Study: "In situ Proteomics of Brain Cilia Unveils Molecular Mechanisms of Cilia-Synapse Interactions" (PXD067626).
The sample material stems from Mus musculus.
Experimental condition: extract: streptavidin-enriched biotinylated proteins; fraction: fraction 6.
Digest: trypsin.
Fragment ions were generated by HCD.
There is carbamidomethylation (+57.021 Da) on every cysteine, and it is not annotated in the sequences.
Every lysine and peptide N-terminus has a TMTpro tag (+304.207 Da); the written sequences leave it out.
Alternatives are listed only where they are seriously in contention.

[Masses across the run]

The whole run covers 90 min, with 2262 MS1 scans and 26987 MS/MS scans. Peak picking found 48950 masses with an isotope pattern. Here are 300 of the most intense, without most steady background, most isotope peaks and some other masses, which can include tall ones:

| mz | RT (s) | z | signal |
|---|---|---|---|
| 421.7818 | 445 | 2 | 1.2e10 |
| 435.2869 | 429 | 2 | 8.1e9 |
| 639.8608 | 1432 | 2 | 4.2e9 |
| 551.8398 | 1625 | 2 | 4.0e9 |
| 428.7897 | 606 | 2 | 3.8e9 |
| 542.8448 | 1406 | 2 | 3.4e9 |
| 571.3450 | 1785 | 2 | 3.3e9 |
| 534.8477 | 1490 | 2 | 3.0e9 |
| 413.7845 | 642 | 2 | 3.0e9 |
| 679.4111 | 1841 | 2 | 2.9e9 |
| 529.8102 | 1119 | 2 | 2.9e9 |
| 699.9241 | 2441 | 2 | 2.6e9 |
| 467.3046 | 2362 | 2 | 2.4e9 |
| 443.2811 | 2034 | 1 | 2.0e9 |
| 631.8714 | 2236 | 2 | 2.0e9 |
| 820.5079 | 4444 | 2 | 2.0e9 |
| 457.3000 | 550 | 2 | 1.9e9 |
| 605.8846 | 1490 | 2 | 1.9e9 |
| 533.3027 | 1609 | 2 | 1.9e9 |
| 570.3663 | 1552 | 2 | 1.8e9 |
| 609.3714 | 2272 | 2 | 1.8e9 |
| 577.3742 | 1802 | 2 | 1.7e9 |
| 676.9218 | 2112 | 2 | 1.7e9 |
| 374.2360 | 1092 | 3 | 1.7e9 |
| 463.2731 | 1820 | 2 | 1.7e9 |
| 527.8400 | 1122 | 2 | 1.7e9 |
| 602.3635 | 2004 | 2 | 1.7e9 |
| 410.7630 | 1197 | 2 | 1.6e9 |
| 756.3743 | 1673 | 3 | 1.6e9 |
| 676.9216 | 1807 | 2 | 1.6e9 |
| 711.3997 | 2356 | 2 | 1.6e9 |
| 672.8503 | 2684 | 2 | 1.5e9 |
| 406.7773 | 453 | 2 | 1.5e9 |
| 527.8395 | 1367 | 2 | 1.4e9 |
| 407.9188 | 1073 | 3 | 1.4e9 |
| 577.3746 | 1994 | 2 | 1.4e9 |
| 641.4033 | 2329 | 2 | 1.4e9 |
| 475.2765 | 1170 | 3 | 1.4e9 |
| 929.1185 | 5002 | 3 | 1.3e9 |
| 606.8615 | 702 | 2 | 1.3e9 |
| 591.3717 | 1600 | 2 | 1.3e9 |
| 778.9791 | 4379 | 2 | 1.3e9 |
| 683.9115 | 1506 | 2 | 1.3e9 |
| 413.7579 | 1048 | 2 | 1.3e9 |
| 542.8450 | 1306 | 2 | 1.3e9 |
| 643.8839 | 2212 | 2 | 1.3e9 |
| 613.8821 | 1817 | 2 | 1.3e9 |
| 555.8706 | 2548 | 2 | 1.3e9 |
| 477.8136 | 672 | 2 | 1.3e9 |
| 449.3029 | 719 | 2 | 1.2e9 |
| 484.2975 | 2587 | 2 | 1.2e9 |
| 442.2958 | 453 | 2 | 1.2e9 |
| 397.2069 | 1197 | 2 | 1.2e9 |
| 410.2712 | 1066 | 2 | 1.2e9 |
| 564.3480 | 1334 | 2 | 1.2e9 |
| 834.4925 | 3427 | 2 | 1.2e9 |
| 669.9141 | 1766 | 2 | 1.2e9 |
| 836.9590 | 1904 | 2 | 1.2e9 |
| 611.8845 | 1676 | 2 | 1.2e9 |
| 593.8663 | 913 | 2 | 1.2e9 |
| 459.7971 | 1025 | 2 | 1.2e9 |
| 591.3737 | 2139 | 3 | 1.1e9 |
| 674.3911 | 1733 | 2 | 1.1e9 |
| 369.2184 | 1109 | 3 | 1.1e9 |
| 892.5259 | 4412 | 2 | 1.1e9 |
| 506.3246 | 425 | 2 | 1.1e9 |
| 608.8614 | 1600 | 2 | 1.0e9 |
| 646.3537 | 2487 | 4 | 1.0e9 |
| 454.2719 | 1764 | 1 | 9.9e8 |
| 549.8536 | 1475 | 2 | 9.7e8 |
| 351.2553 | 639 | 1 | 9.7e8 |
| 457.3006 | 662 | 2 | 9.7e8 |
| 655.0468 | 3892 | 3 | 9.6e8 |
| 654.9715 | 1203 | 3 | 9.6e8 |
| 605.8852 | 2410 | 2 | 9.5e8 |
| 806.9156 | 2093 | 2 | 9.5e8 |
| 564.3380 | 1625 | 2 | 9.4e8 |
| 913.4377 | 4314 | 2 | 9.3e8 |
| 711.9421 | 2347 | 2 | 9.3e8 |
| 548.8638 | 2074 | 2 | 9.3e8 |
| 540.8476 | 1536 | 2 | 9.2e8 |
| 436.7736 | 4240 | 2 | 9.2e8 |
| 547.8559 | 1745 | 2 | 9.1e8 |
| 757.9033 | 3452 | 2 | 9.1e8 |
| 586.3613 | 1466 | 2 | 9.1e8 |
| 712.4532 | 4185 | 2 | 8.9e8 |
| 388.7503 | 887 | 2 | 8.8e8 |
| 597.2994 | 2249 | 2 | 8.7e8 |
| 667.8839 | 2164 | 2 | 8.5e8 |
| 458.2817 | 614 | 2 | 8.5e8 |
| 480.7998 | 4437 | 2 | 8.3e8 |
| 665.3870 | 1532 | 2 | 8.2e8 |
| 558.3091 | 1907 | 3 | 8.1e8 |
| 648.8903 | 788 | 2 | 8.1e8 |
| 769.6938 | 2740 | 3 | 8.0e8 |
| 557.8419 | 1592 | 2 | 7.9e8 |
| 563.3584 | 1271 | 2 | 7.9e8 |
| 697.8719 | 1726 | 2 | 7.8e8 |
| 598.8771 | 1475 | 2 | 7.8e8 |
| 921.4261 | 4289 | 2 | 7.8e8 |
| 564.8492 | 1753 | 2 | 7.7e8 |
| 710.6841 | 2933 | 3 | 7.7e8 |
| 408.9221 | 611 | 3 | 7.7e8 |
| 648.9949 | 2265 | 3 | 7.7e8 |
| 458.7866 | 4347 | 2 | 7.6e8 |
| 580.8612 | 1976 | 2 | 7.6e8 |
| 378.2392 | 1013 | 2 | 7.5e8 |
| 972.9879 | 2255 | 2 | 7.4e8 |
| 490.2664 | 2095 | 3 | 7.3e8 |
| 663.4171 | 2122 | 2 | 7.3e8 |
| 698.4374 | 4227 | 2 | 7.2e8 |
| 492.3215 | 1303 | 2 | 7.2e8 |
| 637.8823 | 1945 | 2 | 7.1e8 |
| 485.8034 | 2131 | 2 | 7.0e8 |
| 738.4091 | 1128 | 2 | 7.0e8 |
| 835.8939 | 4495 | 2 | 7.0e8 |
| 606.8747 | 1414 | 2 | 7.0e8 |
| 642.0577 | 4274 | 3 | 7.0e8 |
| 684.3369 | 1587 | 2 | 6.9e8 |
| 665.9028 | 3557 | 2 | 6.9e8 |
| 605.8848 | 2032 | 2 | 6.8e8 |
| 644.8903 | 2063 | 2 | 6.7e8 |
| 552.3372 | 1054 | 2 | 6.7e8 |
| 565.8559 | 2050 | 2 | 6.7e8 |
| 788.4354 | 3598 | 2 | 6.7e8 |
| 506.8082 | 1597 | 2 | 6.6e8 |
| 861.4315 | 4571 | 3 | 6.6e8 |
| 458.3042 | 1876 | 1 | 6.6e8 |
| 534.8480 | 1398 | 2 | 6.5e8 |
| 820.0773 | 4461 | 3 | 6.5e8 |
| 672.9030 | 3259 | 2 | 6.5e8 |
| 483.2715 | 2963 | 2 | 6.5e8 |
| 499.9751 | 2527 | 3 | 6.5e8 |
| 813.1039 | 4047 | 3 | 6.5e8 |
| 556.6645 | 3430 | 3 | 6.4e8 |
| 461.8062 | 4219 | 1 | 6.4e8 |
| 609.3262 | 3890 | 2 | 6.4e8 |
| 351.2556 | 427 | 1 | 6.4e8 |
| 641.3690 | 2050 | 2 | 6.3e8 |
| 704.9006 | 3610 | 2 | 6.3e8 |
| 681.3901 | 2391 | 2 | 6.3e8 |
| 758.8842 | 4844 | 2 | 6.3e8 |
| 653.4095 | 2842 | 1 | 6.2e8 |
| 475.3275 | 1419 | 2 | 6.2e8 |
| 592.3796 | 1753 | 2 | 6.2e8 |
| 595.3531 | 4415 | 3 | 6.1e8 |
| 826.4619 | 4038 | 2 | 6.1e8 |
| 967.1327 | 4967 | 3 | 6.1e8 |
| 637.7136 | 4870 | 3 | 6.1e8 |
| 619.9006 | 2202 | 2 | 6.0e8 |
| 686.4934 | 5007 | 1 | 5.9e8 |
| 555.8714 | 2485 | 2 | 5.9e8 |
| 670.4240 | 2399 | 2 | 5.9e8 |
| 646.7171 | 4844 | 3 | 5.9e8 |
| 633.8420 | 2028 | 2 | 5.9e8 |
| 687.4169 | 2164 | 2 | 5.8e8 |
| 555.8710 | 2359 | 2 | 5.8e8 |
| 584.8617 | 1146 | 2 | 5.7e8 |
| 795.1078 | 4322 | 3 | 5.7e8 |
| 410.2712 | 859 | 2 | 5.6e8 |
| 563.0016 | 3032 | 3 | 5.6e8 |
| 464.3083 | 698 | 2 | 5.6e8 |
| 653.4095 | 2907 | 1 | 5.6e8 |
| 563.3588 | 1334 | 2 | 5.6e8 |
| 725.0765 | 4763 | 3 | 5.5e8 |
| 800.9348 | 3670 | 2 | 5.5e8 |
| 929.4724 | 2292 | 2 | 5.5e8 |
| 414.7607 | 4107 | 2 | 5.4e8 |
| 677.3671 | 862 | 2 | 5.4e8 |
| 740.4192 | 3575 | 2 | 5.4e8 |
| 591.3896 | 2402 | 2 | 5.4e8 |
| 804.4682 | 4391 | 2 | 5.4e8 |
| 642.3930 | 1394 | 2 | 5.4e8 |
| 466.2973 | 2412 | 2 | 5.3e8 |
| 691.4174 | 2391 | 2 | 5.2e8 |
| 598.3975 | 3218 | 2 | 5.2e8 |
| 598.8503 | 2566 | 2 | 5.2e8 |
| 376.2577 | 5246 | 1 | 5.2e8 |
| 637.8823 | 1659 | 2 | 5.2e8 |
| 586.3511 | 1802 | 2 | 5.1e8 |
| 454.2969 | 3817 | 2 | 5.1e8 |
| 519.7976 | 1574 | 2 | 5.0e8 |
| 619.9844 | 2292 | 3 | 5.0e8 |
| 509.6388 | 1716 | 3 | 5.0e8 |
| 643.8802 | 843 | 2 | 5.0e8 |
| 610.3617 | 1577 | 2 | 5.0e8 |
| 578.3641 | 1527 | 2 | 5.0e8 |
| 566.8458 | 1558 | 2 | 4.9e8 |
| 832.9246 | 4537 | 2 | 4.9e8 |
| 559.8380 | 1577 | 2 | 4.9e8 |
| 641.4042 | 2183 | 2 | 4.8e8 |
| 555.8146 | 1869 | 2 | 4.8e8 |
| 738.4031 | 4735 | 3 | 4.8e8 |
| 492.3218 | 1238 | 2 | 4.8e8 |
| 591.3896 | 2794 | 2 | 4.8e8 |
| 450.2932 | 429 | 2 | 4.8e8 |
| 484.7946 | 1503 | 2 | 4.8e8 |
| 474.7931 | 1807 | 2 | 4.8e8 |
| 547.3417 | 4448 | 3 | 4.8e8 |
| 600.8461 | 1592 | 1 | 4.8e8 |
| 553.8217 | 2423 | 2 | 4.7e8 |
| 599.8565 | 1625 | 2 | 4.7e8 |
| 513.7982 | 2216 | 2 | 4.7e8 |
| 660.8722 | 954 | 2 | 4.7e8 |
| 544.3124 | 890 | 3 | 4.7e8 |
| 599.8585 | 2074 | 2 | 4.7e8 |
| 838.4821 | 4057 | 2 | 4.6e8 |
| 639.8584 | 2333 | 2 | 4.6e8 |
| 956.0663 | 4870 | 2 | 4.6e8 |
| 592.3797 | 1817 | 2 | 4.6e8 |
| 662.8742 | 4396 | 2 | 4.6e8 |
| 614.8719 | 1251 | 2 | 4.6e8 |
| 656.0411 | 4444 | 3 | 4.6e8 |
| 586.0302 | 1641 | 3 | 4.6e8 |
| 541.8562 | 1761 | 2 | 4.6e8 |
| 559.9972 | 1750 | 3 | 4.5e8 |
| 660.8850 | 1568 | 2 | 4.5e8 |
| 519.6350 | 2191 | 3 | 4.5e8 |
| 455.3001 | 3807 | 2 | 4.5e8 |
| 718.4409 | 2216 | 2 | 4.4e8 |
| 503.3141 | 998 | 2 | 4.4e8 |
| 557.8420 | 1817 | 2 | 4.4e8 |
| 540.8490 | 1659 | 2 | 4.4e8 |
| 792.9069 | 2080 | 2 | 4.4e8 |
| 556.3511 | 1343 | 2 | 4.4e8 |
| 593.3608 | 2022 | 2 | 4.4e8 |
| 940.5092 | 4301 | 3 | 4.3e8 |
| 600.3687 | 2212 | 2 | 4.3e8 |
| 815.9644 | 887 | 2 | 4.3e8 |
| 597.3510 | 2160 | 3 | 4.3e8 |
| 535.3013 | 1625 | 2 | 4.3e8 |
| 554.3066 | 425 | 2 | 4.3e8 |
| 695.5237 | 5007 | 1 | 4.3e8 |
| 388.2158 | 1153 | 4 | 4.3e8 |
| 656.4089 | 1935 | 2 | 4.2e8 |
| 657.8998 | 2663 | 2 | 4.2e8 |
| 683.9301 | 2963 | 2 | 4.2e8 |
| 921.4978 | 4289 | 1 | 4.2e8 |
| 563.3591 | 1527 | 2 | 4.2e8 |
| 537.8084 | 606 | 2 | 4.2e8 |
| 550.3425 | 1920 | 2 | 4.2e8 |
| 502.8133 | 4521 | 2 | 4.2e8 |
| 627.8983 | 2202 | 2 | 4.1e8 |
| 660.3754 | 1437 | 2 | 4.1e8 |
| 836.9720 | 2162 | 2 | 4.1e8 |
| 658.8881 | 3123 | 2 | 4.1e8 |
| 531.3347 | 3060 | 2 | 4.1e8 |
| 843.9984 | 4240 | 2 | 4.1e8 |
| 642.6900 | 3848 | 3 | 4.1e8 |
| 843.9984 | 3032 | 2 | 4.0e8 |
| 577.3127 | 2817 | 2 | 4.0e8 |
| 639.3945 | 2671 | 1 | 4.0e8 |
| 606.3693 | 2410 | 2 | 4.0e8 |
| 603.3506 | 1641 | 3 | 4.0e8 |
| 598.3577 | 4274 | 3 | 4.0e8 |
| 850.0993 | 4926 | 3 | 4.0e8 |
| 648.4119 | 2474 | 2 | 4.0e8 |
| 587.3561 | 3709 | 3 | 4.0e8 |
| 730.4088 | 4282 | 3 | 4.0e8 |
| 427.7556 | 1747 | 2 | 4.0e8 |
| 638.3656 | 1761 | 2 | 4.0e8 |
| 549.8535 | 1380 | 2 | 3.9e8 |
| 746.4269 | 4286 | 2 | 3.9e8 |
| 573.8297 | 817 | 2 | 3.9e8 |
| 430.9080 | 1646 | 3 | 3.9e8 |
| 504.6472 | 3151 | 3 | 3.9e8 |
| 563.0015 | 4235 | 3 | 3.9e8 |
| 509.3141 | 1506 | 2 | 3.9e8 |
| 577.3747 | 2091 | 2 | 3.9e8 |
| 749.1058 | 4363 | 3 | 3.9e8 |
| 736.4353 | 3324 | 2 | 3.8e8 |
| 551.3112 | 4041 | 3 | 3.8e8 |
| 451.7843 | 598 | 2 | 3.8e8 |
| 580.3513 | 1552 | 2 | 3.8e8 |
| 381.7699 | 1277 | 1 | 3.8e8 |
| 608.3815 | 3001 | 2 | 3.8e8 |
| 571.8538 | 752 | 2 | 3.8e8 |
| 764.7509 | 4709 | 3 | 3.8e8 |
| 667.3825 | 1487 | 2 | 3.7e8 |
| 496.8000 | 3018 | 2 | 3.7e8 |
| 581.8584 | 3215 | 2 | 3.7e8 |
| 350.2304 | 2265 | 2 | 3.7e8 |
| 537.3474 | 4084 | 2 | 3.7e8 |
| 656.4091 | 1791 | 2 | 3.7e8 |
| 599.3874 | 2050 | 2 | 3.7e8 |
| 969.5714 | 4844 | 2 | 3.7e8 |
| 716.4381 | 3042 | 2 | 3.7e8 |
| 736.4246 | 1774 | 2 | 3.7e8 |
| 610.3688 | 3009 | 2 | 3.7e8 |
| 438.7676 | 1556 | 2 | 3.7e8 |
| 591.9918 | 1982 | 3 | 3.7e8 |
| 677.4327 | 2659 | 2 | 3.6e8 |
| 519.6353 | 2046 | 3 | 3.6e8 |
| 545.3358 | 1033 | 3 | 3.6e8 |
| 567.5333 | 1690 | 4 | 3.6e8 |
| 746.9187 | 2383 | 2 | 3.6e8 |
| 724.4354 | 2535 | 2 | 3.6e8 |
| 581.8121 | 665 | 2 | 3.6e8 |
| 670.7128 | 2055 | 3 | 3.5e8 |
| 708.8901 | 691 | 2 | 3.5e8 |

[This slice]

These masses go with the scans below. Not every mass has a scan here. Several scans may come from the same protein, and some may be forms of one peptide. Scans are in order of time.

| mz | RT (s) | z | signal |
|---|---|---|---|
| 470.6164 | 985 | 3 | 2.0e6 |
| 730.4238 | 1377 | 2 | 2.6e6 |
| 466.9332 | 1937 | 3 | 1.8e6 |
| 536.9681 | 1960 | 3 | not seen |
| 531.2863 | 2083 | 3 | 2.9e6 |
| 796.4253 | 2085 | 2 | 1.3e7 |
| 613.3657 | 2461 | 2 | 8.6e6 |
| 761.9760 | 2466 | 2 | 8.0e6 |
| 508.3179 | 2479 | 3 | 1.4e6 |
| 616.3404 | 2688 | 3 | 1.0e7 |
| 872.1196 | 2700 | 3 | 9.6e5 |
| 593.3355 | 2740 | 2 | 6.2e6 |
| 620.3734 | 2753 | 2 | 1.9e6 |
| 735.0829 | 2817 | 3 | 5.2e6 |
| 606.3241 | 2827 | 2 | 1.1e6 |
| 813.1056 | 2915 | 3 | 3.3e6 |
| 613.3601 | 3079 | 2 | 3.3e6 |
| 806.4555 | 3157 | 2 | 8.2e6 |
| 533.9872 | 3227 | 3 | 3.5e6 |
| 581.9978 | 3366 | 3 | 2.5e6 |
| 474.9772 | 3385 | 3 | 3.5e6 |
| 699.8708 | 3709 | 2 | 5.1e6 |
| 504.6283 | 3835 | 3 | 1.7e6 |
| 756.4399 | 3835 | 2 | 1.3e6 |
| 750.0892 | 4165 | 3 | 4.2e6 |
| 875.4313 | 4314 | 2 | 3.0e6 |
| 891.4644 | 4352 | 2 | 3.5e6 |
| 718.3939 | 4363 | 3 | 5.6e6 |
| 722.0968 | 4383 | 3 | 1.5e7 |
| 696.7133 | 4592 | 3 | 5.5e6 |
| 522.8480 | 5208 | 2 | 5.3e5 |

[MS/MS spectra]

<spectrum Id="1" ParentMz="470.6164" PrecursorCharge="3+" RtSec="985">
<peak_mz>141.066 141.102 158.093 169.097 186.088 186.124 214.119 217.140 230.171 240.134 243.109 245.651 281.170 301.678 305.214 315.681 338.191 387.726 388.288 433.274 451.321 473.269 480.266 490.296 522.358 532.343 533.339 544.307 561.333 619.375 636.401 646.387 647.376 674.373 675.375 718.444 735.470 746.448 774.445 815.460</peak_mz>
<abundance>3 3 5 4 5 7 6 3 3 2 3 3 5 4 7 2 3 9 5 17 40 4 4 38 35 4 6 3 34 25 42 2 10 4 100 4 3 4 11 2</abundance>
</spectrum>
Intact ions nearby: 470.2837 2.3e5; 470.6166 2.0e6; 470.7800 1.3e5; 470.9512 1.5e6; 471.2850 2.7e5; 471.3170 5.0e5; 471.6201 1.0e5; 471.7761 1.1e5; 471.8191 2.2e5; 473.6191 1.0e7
Peaks accounted for: 451.32 is y1, 522.36 is y2, 636.40 is y3, 735.47 is y4, 433.27 is b1, 490.30 is b2, 561.33 is b3, 675.38 is b4, 774.45 is b5, 619.38 is y3-NH3, 718.44 is y4-NH3, 473.27 is b2-NH3, 544.31 is b3-NH3, 533.34 is a3, 746.45 is a5, 158.09 is internal-AN-CO, 186.09 is internal-AN, 186.12 is internal-NV-CO, 214.12 is internal-NV, 243.11 is internal-GAN, 305.21 is tag ion
Match: QGANVNAK [firm, 99%]

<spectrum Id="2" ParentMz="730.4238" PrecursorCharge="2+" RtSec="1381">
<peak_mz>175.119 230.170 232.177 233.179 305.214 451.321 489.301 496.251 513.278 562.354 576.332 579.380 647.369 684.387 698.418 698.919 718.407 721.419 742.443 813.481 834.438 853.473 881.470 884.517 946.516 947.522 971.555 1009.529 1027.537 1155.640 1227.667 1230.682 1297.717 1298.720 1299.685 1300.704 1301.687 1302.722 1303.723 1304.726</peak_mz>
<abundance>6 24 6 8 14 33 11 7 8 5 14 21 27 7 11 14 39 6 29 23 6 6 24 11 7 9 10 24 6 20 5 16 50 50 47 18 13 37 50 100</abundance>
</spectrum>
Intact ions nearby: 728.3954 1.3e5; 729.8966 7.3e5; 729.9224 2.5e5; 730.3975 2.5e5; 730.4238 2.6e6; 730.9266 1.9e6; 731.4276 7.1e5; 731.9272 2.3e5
Peaks accounted for: 451.32 is y1, 579.38 is y2, 742.44 is y3, 813.48 is y4, 884.52 is y5, 971.56 is y6, 489.30 is b2, 576.33 is b3, 647.37 is b4, 718.41 is b5, 881.47 is b6, 1009.53 is b7, 562.35 is y2-NH3, 853.47 is a6, 721.42 is p-H2O^2, 305.21 is tag ion
Match: PSSAAYQK [firm, 99%]

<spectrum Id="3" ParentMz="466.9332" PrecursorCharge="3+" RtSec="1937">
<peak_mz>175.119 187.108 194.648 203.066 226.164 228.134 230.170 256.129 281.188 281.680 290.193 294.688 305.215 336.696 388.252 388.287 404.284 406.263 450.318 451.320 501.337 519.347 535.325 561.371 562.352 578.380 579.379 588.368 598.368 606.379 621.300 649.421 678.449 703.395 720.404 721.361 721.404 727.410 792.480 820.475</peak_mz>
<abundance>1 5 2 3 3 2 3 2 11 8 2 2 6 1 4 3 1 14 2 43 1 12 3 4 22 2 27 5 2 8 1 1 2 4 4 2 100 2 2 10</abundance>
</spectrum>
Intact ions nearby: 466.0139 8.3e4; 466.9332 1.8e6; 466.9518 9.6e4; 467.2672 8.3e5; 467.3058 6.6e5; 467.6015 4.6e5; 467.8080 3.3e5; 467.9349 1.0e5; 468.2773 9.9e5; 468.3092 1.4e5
Peaks accounted for: 175.12 is y1, 598.37 is y5, 727.41 is y6, 404.28 is b1, 535.33 is b2, 336.70 is b3^2, 305.22 is tag ion
Match: VMHEVNPIR [fair, 80%]; or TISFRMSPR [speculative, 5%]; or none of these [speculative, 15%]

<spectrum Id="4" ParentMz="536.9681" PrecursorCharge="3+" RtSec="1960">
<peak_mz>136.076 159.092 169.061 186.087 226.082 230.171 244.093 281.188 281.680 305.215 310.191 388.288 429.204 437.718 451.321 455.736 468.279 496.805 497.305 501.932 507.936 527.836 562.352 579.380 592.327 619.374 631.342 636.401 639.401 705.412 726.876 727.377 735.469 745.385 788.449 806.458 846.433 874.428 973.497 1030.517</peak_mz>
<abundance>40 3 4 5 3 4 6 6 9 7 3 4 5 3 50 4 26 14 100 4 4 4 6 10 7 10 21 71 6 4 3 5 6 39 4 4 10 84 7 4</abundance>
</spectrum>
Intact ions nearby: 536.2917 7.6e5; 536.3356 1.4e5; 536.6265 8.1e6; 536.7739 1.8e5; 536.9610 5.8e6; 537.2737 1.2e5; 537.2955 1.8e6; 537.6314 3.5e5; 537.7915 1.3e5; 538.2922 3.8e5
Peaks accounted for: 451.32 is y1, 579.38 is y2, 636.40 is y3, 735.47 is y4, 468.28 is b1, 631.34 is b2, 745.39 is b3, 874.43 is b4, 973.50 is b5, 1030.52 is b6, 562.35 is y2-NH3, 281.68 is y2-NH3^2, 619.37 is y3-NH3, 310.19 is y3-NH3^2, 727.38 is b3-H2O, 846.43 is a4, 186.09 is internal-GQ, 226.08 is internal-NE-H2O, 244.09 is internal-NE, 136.08 is immonium Y, 305.22 is tag ion
Match: YYNEVGQK [firm, 99%]

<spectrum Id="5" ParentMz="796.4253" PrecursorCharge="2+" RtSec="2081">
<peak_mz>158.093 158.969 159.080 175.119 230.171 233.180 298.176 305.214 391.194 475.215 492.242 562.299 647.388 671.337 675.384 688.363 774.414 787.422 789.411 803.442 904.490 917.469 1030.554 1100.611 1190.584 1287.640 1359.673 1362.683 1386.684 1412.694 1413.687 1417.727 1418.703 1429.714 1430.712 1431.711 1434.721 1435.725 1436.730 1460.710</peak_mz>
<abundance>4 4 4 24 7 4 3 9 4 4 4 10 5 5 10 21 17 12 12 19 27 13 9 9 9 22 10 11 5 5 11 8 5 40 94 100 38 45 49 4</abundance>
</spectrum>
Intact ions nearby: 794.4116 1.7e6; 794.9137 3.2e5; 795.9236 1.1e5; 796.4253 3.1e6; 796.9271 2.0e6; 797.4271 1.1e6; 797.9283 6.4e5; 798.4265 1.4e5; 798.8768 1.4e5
Peaks accounted for: 175.12 is y1, 391.19 is y3, 492.24 is y4, 688.36 is y6, 789.41 is y7, 917.47 is y8, 1030.55 is y9, 1190.58 is y10, 562.30 is b2, 675.38 is b3, 803.44 is b4, 904.49 is b5, 1100.61 is b7, 1417.73 is b10, 158.09 is y1-NH3, 475.22 is y4-NH3, 671.34 is y6-NH3, 647.39 is a3, 787.42 is p-H2O^2, 298.18 is internal-TPV, 305.21 is tag ion
Match: PCLQTPVTSER [firm, 99%]

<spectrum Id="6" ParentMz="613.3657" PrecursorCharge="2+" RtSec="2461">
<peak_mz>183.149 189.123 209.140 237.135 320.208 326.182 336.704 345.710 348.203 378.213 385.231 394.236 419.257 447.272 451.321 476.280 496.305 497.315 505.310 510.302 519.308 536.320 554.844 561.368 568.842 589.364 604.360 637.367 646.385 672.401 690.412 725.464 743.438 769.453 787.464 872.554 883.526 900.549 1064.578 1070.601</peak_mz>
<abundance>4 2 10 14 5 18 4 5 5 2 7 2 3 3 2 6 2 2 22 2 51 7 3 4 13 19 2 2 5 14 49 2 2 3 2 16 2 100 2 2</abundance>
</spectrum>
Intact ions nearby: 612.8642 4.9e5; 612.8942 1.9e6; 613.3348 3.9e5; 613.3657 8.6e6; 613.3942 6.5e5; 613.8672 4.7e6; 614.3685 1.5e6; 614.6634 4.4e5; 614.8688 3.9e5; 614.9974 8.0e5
Peaks accounted for: 189.12 is y2, 326.18 is y3, 536.32 is y5, 637.37 is y6, 419.26 is b1, 476.28 is b2, 589.36 is b3, 690.41 is b4, 787.46 is b5, 900.55 is b6, 519.31 is b7^2, 568.84 is b8^2, 672.40 is b4-H2O, 769.45 is b5-H2O, 883.53 is b6-NH3, 510.30 is b7-H2O^2, 561.37 is a3, 872.55 is a6, 604.36 is p-H2O^2, 209.14 is internal-HV-CO, 237.14 is internal-HV, 348.20 is internal-PLH, 447.27 is internal-PLHV
Match: NGITPLHVA [tentative, 50%]; or NGLTPLHVA [tentative, 50%]

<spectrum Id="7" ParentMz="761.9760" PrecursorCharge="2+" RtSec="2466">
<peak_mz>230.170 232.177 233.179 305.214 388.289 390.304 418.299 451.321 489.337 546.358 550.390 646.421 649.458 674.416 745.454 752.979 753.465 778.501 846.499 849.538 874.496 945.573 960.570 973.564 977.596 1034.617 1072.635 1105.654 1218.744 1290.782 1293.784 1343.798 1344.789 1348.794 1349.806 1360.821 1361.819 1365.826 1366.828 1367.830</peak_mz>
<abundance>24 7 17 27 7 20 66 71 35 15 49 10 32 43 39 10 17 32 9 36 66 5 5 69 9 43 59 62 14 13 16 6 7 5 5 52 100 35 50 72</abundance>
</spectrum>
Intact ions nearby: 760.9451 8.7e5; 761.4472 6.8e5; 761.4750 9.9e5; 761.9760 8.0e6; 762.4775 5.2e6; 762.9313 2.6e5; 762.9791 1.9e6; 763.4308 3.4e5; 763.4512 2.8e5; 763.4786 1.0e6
Peaks accounted for: 451.32 is y1, 550.39 is y2, 649.46 is y3, 778.50 is y4, 849.54 is y5, 977.60 is y6, 1034.62 is y7, 1105.65 is y8, 418.30 is b1, 489.34 is b2, 546.36 is b3, 674.42 is b4, 745.45 is b5, 874.50 is b6, 973.56 is b7, 1072.64 is b8, 960.57 is y6-NH3, 390.30 is a1, 646.42 is a4, 846.50 is a6, 945.57 is a7, 752.98 is p-H2O^2, 753.47 is p-NH3^2, 305.21 is tag ion
Match: LAGQAEVVK [firm, 99%]

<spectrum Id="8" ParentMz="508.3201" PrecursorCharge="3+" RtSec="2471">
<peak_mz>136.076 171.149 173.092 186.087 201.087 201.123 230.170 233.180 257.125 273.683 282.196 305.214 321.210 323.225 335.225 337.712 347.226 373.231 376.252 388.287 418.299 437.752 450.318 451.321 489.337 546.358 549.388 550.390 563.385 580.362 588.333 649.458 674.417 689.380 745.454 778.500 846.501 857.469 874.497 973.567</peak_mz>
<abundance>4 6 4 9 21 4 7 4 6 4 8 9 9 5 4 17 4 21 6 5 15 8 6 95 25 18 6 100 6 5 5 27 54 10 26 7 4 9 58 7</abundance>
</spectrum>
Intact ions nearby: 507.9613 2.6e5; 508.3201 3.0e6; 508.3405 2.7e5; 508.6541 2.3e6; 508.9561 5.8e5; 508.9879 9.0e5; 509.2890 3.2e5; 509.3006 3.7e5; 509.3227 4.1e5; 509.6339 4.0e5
Same neutral mass as scan 7, at another charge and at about the same time. The peaks in common include that scan's b4, b5, b6, b7, y1, y2, y3 and y4.
Peaks accounted for: 451.32 is y1, 550.39 is y2, 649.46 is y3, 778.50 is y4, 418.30 is b1, 489.34 is b2, 546.36 is b3, 674.42 is b4, 745.45 is b5, 874.50 is b6, 973.57 is b7, 857.47 is b6-NH3, 846.50 is a6, 173.09 is internal-AE-CO, 186.09 is internal-GQ, 201.09 is internal-AE, 257.13 is internal-AGQ, 305.21 is tag ion
Match: LAGQAEVVK [firm, 99%]

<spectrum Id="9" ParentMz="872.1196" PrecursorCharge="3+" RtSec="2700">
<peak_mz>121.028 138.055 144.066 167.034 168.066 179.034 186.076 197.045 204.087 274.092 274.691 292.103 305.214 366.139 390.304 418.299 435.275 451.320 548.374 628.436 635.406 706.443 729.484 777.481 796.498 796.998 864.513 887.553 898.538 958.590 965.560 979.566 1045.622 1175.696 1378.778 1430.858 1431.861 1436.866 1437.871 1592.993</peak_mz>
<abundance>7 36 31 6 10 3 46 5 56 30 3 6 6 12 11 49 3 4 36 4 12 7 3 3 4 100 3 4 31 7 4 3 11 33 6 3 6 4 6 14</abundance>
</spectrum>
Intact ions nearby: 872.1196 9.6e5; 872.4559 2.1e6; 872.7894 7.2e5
Peaks accounted for: 451.32 is y1, 548.37 is y2, 274.69 is y2^2, 635.41 is y3, 706.44 is y4, 777.48 is y5, 864.51 is y6, 965.56 is y7, 1175.70 is y9, 418.30 is b1, 628.44 is b3, 729.48 is b4, 887.55 is b6, 958.59 is b7, 1045.62 is b8, 390.30 is a1, 138.06 is HexNAc fragment oxonium, 144.07 is HexNAc fragment oxonium, 168.07 is HexNAc-2H2O oxonium, 186.08 is HexNAc-H2O oxonium, 204.09 is HexNAc oxonium, 274.09 is NeuAc-H2O oxonium, 292.10 is NeuAc oxonium, 366.14 is HexHexNAc oxonium, 797.00 is Y0^2, 898.54 is Y1^2, 1592.99 is Y0, 305.21 is tag ion
Match: IPLTSAASPK, carrying O-linked sugar of composition HexNAc2Hex2NeuAc1 (+1021.360 Da) at an undetermined site [good, 90%]

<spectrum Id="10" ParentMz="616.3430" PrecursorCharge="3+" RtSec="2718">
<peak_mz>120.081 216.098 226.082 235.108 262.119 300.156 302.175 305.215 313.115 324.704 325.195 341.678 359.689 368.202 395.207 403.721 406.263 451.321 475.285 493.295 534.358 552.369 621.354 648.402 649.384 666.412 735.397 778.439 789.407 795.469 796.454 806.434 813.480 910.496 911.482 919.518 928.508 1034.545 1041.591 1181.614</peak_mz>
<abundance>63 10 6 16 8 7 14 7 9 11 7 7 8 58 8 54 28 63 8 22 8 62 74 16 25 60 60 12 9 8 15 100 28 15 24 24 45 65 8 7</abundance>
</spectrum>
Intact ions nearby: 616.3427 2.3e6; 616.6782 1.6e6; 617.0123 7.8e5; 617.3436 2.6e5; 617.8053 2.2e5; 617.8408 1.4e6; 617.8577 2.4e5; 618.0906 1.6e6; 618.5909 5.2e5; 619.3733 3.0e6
Peaks accounted for: 451.32 is y1, 552.37 is y2, 666.41 is y3, 813.48 is y4, 928.51 is y5, 1041.59 is y6, 406.26 is b1, 493.30 is b2, 621.35 is b3, 735.40 is b4, 806.43 is b5, 919.52 is b6, 1034.55 is b7, 1181.61 is b8, 534.36 is y2-H2O, 648.40 is y3-H2O, 649.38 is y3-NH3, 324.70 is y3-H2O^2, 325.20 is y3-NH3^2, 795.47 is y4-H2O, 796.45 is y4-NH3, 910.50 is y5-H2O, 911.48 is y5-NH3, 475.29 is b2-H2O, 789.41 is b5-NH3, 778.44 is a5, 216.10 is internal-SQ, 262.12 is internal-FN, 300.16 is internal-ALD, 120.08 is immonium F, 305.22 is tag ion
Match: TSQNALDFNTK [firm, 99%]

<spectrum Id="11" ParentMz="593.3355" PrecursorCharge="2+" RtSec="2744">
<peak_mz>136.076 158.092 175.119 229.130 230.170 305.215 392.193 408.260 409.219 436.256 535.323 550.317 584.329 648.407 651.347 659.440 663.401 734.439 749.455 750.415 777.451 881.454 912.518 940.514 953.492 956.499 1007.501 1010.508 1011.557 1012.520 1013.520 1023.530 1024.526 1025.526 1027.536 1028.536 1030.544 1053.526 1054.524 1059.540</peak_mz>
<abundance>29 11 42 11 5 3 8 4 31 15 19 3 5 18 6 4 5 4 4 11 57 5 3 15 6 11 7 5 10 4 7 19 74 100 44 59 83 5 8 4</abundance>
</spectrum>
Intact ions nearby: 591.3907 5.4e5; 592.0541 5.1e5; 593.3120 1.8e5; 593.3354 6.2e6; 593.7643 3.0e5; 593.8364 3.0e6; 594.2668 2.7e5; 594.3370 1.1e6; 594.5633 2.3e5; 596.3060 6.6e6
Peaks accounted for: 175.12 is y1, 409.22 is y3, 651.35 is y5, 750.42 is y6, 436.26 is b1, 535.32 is b2, 648.41 is b3, 777.45 is b4, 940.51 is b5, 1011.56 is b6, 158.09 is y1-NH3, 229.13 is y2-NH3, 392.19 is y3-NH3, 408.26 is a1, 749.46 is a4, 912.52 is a5, 584.33 is p-H2O^2, 136.08 is immonium Y, 305.22 is tag ion
Match: MVLEYAR [firm, 99%]

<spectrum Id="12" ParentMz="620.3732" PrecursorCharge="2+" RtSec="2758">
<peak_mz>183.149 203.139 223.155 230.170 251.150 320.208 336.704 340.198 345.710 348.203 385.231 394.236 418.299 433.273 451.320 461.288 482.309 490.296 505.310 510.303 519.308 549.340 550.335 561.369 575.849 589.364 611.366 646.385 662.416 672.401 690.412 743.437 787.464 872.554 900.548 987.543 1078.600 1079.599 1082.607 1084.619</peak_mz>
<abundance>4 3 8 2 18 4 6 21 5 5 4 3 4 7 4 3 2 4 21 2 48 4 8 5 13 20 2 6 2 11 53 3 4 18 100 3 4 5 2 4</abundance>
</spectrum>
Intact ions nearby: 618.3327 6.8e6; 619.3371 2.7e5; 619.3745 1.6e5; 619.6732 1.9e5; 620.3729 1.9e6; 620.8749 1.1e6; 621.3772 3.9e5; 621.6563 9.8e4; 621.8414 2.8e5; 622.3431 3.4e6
Peaks accounted for: 203.14 is y2, 340.20 is y3, 550.34 is y5, 433.27 is b1, 490.30 is b2, 589.36 is b3, 690.41 is b4, 787.46 is b5, 900.55 is b6, 519.31 is b7^2, 575.85 is b8^2, 672.40 is b4-H2O, 510.30 is b7-H2O^2, 561.37 is a3, 662.42 is a4, 872.55 is a6, 611.37 is p-H2O^2, 223.16 is internal-LH-CO, 251.15 is internal-LH, 348.20 is internal-PLH, 461.29 is internal-PLHL
Match: QGVTPLHLA [firm, 99%]

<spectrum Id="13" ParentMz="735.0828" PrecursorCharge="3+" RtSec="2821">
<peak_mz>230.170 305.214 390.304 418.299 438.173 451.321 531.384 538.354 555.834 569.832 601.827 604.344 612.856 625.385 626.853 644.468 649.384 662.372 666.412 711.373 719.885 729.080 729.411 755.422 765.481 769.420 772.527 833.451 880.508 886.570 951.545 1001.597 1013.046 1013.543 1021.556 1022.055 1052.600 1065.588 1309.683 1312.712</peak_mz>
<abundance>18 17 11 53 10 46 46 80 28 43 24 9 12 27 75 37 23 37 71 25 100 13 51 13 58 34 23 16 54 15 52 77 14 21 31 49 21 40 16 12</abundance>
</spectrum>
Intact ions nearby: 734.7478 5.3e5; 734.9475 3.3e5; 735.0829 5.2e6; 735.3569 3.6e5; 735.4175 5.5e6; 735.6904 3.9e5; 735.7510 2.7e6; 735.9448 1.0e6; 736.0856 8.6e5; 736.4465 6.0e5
Peaks accounted for: 451.32 is y1, 538.35 is y2, 666.41 is y3, 765.48 is y4, 880.51 is y5, 951.55 is y6, 1065.59 is y7, 601.83 is y8^2, 418.30 is b1, 531.38 is b2, 644.47 is b3, 772.53 is b4, 886.57 is b5, 1001.60 is b6, 569.83 is b7^2, 626.85 is b8^2, 662.37 is b9^2, 719.89 is b10^2, 769.42 is b11^2, 833.45 is b12^2, 649.38 is y3-NH3, 711.37 is b10-NH3^2, 390.30 is a1, 729.08 is p-H2O^3, 729.41 is p-NH3^3, 438.17 is internal-DHNA, 305.21 is tag ion
Match: LLLQNDHNADVQSK [firm, 99%]

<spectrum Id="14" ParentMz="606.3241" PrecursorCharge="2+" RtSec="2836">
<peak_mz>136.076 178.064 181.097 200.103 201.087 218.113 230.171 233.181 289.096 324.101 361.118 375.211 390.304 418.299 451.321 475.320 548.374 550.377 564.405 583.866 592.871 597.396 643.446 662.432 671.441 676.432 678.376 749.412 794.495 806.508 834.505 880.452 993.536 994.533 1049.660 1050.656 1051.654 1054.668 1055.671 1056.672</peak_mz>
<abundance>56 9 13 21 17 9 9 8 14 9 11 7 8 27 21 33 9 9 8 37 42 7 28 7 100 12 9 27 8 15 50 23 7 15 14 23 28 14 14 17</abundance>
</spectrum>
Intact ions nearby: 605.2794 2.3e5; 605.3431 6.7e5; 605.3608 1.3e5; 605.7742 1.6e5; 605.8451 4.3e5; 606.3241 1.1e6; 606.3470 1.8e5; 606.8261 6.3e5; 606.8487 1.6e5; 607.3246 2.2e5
Peaks accounted for: 218.11 is y2, 418.30 is b1, 475.32 is b2, 671.44 is b4, 834.51 is b5, 994.53 is b6, 200.10 is y2-H2O, 201.09 is y2-NH3, 361.12 is y3-NH3, 390.30 is a1, 643.45 is a4, 806.51 is a5, 289.10 is internal-CQ, 324.10 is internal-YC, 136.08 is immonium Y
Match: LGPVYCQA [firm, 98%]

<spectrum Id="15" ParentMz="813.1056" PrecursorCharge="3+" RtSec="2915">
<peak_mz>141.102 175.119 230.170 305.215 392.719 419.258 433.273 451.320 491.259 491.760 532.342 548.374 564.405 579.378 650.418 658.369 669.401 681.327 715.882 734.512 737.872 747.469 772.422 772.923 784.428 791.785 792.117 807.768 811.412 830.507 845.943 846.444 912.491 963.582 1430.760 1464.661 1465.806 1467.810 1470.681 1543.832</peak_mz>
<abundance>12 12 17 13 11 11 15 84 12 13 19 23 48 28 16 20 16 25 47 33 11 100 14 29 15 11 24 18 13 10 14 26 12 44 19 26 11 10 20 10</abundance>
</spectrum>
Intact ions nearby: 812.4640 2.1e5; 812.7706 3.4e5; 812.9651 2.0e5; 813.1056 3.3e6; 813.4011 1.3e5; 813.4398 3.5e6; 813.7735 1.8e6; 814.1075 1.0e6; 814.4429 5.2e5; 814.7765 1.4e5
Peaks accounted for: 451.32 is y1, 564.41 is y2, 734.51 is y4, 963.58 is y6, 419.26 is b1, 532.34 is b2, 669.40 is b3, 784.43 is b4, 392.72 is b4^2, 912.49 is b5, 681.33 is b9^2, 737.87 is b10^2, 491.26 is b6-H2O^2, 305.22 is tag ion, 491.76 is b6-H2O^2 M+1
Match: NIHDQSM[+15.9949]TNINDGLLK [firm, 99%]

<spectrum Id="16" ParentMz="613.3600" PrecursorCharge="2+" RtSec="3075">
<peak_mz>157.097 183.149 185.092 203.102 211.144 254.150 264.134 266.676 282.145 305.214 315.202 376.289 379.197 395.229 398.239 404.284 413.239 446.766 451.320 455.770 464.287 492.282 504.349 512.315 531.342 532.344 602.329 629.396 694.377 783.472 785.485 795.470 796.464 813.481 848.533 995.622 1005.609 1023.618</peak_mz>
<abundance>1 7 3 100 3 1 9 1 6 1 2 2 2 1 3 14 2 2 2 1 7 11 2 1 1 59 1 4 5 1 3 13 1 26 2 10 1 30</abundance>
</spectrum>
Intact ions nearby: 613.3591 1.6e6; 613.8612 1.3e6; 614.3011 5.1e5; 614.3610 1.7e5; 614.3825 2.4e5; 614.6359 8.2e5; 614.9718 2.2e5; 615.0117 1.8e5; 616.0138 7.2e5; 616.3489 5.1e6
Peaks accounted for: 203.10 is y2, 413.24 is y4, 694.38 is y7, 404.28 is b1, 532.34 is b2, 629.40 is b3, 813.48 is b5, 1023.62 is b7, 185.09 is y2-H2O, 395.23 is y4-H2O, 795.47 is b5-H2O, 1005.61 is b7-H2O, 376.29 is a1, 504.35 is a2, 785.49 is a5, 995.62 is a7, 183.15 is internal-PL-CO, 211.14 is internal-PL, 264.13 is internal-PPS-H2O, 282.15 is internal-PPS, 379.20 is internal-PPSP, 492.28 is internal-PPSPL, 305.21 is tag ion
Match: VQPPSPLPS [firm, 99%]

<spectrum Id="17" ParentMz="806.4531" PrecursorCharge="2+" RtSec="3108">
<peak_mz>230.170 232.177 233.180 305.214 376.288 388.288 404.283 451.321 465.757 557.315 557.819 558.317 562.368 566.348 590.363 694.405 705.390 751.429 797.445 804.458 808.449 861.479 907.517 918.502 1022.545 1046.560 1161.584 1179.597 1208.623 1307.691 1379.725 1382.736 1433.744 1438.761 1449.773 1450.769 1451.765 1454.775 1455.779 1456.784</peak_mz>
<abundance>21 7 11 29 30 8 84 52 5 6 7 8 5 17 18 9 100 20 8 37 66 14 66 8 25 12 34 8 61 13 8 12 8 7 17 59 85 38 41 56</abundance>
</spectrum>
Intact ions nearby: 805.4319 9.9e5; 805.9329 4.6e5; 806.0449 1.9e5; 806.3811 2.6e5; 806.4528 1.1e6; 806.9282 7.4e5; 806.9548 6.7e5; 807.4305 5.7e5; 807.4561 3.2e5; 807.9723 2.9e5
Peaks accounted for: 451.32 is y1, 566.35 is y2, 694.41 is y3, 751.43 is y4, 808.45 is y5, 907.52 is y6, 1022.55 is y7, 1208.62 is y8, 404.28 is b1, 590.36 is b2, 705.39 is b3, 804.46 is b4, 861.48 is b5, 918.50 is b6, 1046.56 is b7, 1161.58 is b8, 376.29 is a1, 562.37 is a2, 797.45 is p-H2O^2, 305.21 is tag ion
Match: VWDVGGQDK [firm, 99%]

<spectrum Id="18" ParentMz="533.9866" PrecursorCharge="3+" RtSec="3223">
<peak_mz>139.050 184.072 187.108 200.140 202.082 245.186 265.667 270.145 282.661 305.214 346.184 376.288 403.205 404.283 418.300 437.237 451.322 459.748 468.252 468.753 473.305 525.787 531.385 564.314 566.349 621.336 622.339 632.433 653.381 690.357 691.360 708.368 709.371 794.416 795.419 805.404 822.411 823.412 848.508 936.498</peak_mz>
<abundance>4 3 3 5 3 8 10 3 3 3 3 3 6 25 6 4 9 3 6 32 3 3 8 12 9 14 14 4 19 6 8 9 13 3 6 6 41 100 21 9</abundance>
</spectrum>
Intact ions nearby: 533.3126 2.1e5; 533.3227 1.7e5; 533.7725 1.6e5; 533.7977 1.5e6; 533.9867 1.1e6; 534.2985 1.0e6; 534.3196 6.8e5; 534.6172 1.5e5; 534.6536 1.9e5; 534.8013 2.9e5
Peaks accounted for: 451.32 is y1, 566.35 is y2, 653.38 is y3, 418.30 is b1, 531.39 is b2, 632.43 is b3, 848.51 is b5, 305.21 is tag ion
Match: ILTTDVSDK [firm, 99%]

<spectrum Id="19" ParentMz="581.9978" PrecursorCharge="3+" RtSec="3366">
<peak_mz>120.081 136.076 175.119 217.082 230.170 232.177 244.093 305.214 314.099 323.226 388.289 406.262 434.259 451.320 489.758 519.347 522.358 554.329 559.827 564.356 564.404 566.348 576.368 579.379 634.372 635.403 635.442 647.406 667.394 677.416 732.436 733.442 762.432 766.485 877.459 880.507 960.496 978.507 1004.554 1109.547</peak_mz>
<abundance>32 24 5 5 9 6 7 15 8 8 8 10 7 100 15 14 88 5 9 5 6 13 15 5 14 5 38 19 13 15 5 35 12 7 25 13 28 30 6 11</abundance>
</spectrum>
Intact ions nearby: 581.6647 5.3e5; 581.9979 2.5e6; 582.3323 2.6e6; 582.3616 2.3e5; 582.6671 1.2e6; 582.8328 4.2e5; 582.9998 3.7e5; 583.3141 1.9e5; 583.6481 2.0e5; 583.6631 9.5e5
Peaks accounted for: 451.32 is y1, 522.36 is y2, 635.44 is y3, 766.49 is y4, 406.26 is b1, 519.35 is b2, 576.37 is b3, 647.41 is b4, 762.43 is b5, 877.46 is b6, 978.51 is b7, 1109.55 is b8, 960.50 is b7-H2O, 217.08 is internal-DT, 244.09 is internal-GAD, 305.21 is tag ion
Match: TLGADDTMLAK [firm, 99%]

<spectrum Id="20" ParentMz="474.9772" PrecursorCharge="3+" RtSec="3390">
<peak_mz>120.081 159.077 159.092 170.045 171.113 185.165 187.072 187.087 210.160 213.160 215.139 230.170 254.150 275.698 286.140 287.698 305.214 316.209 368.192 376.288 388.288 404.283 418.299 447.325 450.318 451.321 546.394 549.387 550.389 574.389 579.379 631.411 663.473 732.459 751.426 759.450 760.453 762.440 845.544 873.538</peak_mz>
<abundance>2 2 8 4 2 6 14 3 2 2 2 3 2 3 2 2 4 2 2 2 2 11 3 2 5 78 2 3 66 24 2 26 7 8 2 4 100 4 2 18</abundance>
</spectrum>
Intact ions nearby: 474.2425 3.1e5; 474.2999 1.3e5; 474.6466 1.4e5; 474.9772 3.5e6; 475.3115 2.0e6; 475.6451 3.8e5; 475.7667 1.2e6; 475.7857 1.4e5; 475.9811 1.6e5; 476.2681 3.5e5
Peaks accounted for: 451.32 is y1, 550.39 is y2, 275.70 is y2^2, 663.47 is y3, 404.28 is b1, 574.39 is b3, 631.41 is b4, 760.45 is b5, 873.54 is b6, 376.29 is a1, 447.33 is a2, 546.39 is a3, 732.46 is a5, 845.54 is a6, 159.08 is internal-GE-CO, 171.11 is internal-AV, 185.17 is internal-IV-CO, 187.07 is internal-GE, 213.16 is internal-IV, 286.14 is internal-VGE, 305.21 is tag ion
Match: VAVGEIVK [firm, 99%]

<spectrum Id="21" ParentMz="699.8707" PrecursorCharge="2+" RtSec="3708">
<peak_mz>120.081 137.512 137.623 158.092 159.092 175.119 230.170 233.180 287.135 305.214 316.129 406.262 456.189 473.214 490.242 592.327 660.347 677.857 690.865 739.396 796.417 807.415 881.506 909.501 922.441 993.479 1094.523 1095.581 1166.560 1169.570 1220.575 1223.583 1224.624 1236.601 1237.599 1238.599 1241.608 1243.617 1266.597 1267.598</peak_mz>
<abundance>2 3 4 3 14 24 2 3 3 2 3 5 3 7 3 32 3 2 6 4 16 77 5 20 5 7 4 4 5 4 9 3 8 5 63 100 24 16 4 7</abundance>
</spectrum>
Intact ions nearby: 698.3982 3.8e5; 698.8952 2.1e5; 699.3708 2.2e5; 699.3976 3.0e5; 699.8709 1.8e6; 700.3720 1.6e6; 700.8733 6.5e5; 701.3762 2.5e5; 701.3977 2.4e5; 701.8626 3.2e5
Peaks accounted for: 175.12 is y1, 490.24 is y3, 660.35 is y5, 807.42 is y6, 922.44 is y7, 993.48 is y8, 406.26 is b1, 592.33 is b3, 739.40 is b4, 796.42 is b5, 909.50 is b6, 1095.58 is b7, 1224.62 is b8, 158.09 is y1-NH3, 287.14 is y2-NH3, 473.21 is y3-NH3, 881.51 is a6, 690.87 is p-H2O^2, 316.13 is internal-WE, 120.08 is immonium F, 159.09 is immonium W, 305.21 is tag ion
Match: TADFGIWER [firm, 99%]

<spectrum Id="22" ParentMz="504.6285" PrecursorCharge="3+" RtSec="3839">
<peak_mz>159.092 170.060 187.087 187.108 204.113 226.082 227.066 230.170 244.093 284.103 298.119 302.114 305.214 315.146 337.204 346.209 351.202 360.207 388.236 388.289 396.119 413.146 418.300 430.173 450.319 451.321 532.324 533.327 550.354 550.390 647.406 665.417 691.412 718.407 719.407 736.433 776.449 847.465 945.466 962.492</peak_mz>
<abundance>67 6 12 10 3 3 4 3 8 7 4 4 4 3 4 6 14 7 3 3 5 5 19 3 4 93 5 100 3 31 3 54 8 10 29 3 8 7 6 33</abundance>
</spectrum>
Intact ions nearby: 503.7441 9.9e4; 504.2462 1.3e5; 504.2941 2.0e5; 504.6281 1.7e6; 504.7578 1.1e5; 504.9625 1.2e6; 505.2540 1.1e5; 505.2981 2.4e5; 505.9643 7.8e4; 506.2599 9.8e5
Peaks accounted for: 451.32 is y1, 550.39 is y2, 665.42 is y3, 418.30 is b1, 533.33 is b2, 719.41 is b3, 847.47 is b4, 962.49 is b5, 647.41 is y3-H2O, 776.45 is y4-NH3, 388.24 is y4-H2O^2, 945.47 is b5-NH3, 691.41 is a3, 244.09 is internal-QD, 302.11 is internal-DW, 315.15 is internal-WQ, 430.17 is internal-DWQ, 159.09 is immonium W, 305.21 is tag ion
Match: LDWQDVK [firm, 99%]

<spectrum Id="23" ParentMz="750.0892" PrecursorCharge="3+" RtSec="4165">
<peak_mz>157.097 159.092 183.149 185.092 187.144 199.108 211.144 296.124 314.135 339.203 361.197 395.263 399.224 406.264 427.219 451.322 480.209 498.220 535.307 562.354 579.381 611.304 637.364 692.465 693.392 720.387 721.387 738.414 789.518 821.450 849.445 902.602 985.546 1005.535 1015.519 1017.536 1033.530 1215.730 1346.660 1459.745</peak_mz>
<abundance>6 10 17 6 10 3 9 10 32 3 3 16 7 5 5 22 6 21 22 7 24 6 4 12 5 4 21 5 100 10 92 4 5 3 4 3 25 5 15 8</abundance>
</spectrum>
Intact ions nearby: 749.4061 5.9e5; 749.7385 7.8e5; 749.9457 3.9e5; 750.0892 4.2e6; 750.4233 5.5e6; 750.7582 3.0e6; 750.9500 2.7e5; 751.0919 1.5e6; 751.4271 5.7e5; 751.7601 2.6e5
Peaks accounted for: 451.32 is y1, 579.38 is y2, 692.47 is y3, 789.52 is y4, 395.26 is y4^2, 902.60 is y5, 1215.73 is y8, 406.26 is b1, 535.31 is b2, 721.39 is b3, 849.45 is b4, 1033.53 is b6, 1346.66 is b9, 1459.75 is b10, 562.35 is y2-NH3, 1015.52 is b6-H2O, 693.39 is a3, 821.45 is a4, 1005.54 is a6, 157.10 is internal-PS-CO, 183.15 is internal-IP-CO, 185.09 is internal-PS, 199.11 is internal-PT, 211.14 is internal-IP, 296.12 is internal-PTD-H2O, 314.14 is internal-PTD, 339.20 is internal-PLQ, 427.22 is internal-PTDI, 498.22 is internal-PSPTD, 611.30 is internal-PSPTDI, 159.09 is immonium W
Match: TEWQPSPTDIPLQK [firm, 99%]

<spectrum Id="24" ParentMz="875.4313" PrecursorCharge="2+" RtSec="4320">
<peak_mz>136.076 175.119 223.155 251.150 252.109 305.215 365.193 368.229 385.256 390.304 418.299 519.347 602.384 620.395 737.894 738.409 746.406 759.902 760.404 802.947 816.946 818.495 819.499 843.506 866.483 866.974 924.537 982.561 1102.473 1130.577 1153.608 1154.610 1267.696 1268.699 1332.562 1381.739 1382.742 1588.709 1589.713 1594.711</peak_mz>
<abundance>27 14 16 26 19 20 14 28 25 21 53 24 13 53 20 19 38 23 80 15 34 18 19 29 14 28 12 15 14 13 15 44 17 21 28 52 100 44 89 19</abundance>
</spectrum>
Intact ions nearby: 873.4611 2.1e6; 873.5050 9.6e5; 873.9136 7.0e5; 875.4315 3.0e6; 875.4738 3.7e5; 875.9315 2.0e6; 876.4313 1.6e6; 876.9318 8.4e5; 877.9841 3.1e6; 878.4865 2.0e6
Peaks accounted for: no assignments
Match: no reliable match

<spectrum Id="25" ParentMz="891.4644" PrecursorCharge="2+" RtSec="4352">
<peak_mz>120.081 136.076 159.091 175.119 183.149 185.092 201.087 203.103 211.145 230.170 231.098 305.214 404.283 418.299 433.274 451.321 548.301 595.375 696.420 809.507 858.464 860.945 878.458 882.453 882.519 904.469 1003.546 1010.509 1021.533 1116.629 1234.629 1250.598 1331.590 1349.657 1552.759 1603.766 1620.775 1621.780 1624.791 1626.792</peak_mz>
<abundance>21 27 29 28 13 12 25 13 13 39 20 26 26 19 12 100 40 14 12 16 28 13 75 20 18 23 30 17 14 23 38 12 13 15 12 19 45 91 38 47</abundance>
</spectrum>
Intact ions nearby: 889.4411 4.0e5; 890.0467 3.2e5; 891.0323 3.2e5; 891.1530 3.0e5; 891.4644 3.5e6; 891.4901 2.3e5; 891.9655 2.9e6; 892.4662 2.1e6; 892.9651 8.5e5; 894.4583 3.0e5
Peaks accounted for: 175.12 is y1, 878.46 is y7, 1234.63 is y10, 1349.66 is y11, 433.27 is b1, 548.30 is b2, 904.47 is b5, 1250.60 is b8, 882.45 is p-H2O^2, 305.21 is tag ion
Match: QDLQDMSQMILR [good, 90%]

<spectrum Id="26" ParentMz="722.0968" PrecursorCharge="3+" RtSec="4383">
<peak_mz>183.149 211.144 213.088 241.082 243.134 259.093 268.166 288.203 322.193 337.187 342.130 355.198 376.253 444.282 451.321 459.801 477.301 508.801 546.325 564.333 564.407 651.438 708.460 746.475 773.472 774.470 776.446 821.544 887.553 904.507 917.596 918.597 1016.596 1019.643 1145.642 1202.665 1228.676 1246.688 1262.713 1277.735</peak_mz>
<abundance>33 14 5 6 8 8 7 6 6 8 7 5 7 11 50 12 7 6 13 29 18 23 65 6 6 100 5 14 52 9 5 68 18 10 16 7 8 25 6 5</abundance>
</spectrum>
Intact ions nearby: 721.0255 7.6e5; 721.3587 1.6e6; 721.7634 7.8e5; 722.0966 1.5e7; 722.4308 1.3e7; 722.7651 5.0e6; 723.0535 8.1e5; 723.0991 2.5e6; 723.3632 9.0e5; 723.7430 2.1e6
Peaks accounted for: 451.32 is y1, 564.41 is y2, 651.44 is y3, 708.46 is y4, 821.54 is y5, 918.60 is y6, 459.80 is y6^2, 1019.64 is y7, 1277.74 is y9, 376.25 is b1, 477.30 is b2, 564.33 is b3, 774.47 is b5, 887.55 is b6, 1016.60 is b7, 1145.64 is b8, 1246.69 is b9, 546.33 is b3-H2O, 1228.68 is b9-H2O, 746.48 is a5, 183.15 is internal-PL-CO, 211.14 is internal-PL, 241.08 is internal-EE-H2O, 243.13 is internal-IE, 259.09 is internal-EE, 268.17 is internal-PIG, 355.20 is internal-PIGS
Match: ATSPLIEETPIGSIK [firm, 99%]

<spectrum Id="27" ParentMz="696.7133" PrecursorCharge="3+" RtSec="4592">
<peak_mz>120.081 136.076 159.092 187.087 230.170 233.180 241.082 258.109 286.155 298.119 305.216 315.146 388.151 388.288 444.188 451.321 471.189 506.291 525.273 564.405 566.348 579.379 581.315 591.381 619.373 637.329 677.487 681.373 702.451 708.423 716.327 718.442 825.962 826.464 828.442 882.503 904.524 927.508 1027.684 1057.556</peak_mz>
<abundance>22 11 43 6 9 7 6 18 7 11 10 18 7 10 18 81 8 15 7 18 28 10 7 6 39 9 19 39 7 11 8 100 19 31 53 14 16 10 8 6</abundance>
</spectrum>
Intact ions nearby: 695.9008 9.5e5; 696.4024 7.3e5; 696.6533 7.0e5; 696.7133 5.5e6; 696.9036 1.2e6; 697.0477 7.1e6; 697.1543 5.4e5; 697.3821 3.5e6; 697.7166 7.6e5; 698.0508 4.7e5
Peaks accounted for: 451.32 is y1, 566.35 is y2, 681.37 is y3, 828.44 is y4, 927.51 is y5, 506.29 is b2, 619.37 is b3, 718.44 is b4, 904.52 is b5, 591.38 is a3, 258.11 is internal-QE, 286.16 is internal-VW, 315.15 is internal-WQ, 444.19 is internal-WQE, 120.08 is immonium F, 159.09 is immonium W, 305.22 is tag ion
Match: NSIVWQEVFDDK [firm, 99%]

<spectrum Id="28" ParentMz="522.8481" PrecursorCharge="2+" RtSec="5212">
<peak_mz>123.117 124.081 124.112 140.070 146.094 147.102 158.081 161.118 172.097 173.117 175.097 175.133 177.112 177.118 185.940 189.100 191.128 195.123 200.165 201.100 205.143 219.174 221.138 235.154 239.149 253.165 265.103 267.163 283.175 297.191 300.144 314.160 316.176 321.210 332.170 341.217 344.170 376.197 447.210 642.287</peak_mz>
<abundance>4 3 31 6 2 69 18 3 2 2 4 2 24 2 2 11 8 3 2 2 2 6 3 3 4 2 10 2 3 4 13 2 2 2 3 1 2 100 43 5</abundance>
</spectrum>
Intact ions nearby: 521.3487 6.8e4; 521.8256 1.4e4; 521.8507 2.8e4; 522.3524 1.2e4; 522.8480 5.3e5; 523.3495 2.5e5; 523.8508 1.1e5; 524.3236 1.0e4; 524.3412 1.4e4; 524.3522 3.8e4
Peaks accounted for: no assignments
Match: unidentified

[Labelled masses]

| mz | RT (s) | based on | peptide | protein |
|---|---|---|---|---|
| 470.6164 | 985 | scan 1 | QGANVNAK | Ank2 |
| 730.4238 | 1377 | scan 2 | PSSAAYQK | Sdc2 |
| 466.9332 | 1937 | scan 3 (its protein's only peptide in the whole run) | VMHEVNPIR (uncertain) | Pcdh19, if the peptide is right (rests on one peptide) |
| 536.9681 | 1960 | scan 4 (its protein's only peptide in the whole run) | YYNEVGQK | Fech (rests on one peptide) |
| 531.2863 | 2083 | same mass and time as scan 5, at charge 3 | PCLQTPVTSER | Ank2 |
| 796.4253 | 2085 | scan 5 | PCLQTPVTSER | Ank2 |
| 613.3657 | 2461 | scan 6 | NGITPLHVA (I or L uncertain) | Ank2 (or a close relative) |
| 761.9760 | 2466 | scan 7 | LAGQAEVVK | Ank2 (or a close relative) |
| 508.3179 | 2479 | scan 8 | LAGQAEVVK | Ank2 (or a close relative) |
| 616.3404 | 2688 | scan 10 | TSQNALDFNTK | Atp8a1 |
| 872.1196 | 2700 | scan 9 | IPLTSAASPK with O-linked sugar of composition HexNAc2Hex2NeuAc1 (+1021.360 Da); the site is not settled | Sdc2 |
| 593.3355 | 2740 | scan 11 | MVLEYAR | Hexb |
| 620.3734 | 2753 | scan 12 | QGVTPLHLA | Ank2 (or a close relative) |
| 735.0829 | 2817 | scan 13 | LLLQNDHNADVQSK | Ank2 |
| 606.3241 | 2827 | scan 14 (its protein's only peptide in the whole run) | LGPVYCQA | Nr3c1 (rests on one peptide) |
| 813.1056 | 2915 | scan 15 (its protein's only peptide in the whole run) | NIHDQSM[+15.9949]TNINDGLLK | Itih3 (rests on one peptide) |
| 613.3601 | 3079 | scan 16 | VQPPSPLPS | Ank2 |
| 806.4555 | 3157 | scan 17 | VWDVGGQDK | Arf1 (or a close relative) |
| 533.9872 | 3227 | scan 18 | ILTTDVSDK | Ank2 |
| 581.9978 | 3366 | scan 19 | TLGADDTMLAK | Phka1 |
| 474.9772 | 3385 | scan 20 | VAVGEIVK | Atp8a1 |
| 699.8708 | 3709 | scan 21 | TADFGIWER | Phka1 |
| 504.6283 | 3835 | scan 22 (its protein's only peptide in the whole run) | LDWQDVK | Mrps5 (rests on one peptide) |
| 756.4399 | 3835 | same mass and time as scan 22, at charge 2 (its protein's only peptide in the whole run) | LDWQDVK | Mrps5 (rests on one peptide) |
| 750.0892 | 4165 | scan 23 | TEWQPSPTDIPLQK | Ank2 |
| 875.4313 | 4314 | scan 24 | no label | - |
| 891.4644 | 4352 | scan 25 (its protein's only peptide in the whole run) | QDLQDMSQMILR | Padi2 (rests on one peptide) |
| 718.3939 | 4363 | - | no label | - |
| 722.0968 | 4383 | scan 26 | ATSPLIEETPIGSIK | Ank2 |
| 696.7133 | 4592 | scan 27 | NSIVWQEVFDDK | Hexb |
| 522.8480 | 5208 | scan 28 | no label | - |

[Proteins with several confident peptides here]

- Scans 1, 5, 6, 7, 8, 12, 13, 16, 18, 23 and 26: 10 peptides of Ankyrin-2 (Ank2, Q8C8R3). These scans cover residues 106-114, 210-223, 265-273, 661-669, 750-757, 1487-1495, 1720-1734, 2649-2657, 3310-3323 and 3752-3762 of its 3898 residues. 3 of the peptides could also come from a close relative.
- Scans 2 and 9: 2 peptides of Syndecan-2 (Sdc2, P43407). These scans cover residues 77-86 and 187-194 of its 202 residues.
- Scans 10 and 20: 2 peptides of Phospholipid-transporting ATPase IA (Atp8a1, P70704). These scans cover residues 151-158 and 929-939 of its 1164 residues.
- Scans 11 and 27: 2 peptides of Beta-hexosaminidase subunit beta (Hexb, P20060). These scans cover residues 252-258 and 380-391 of its 536 residues.
- Scans 19 and 21: 2 peptides of Phosphorylase b kinase regulatory subunit alpha, skeletal muscle isoform (Phka1, P18826). These scans cover residues 178-186 and 1186-1196 of its 1241 residues.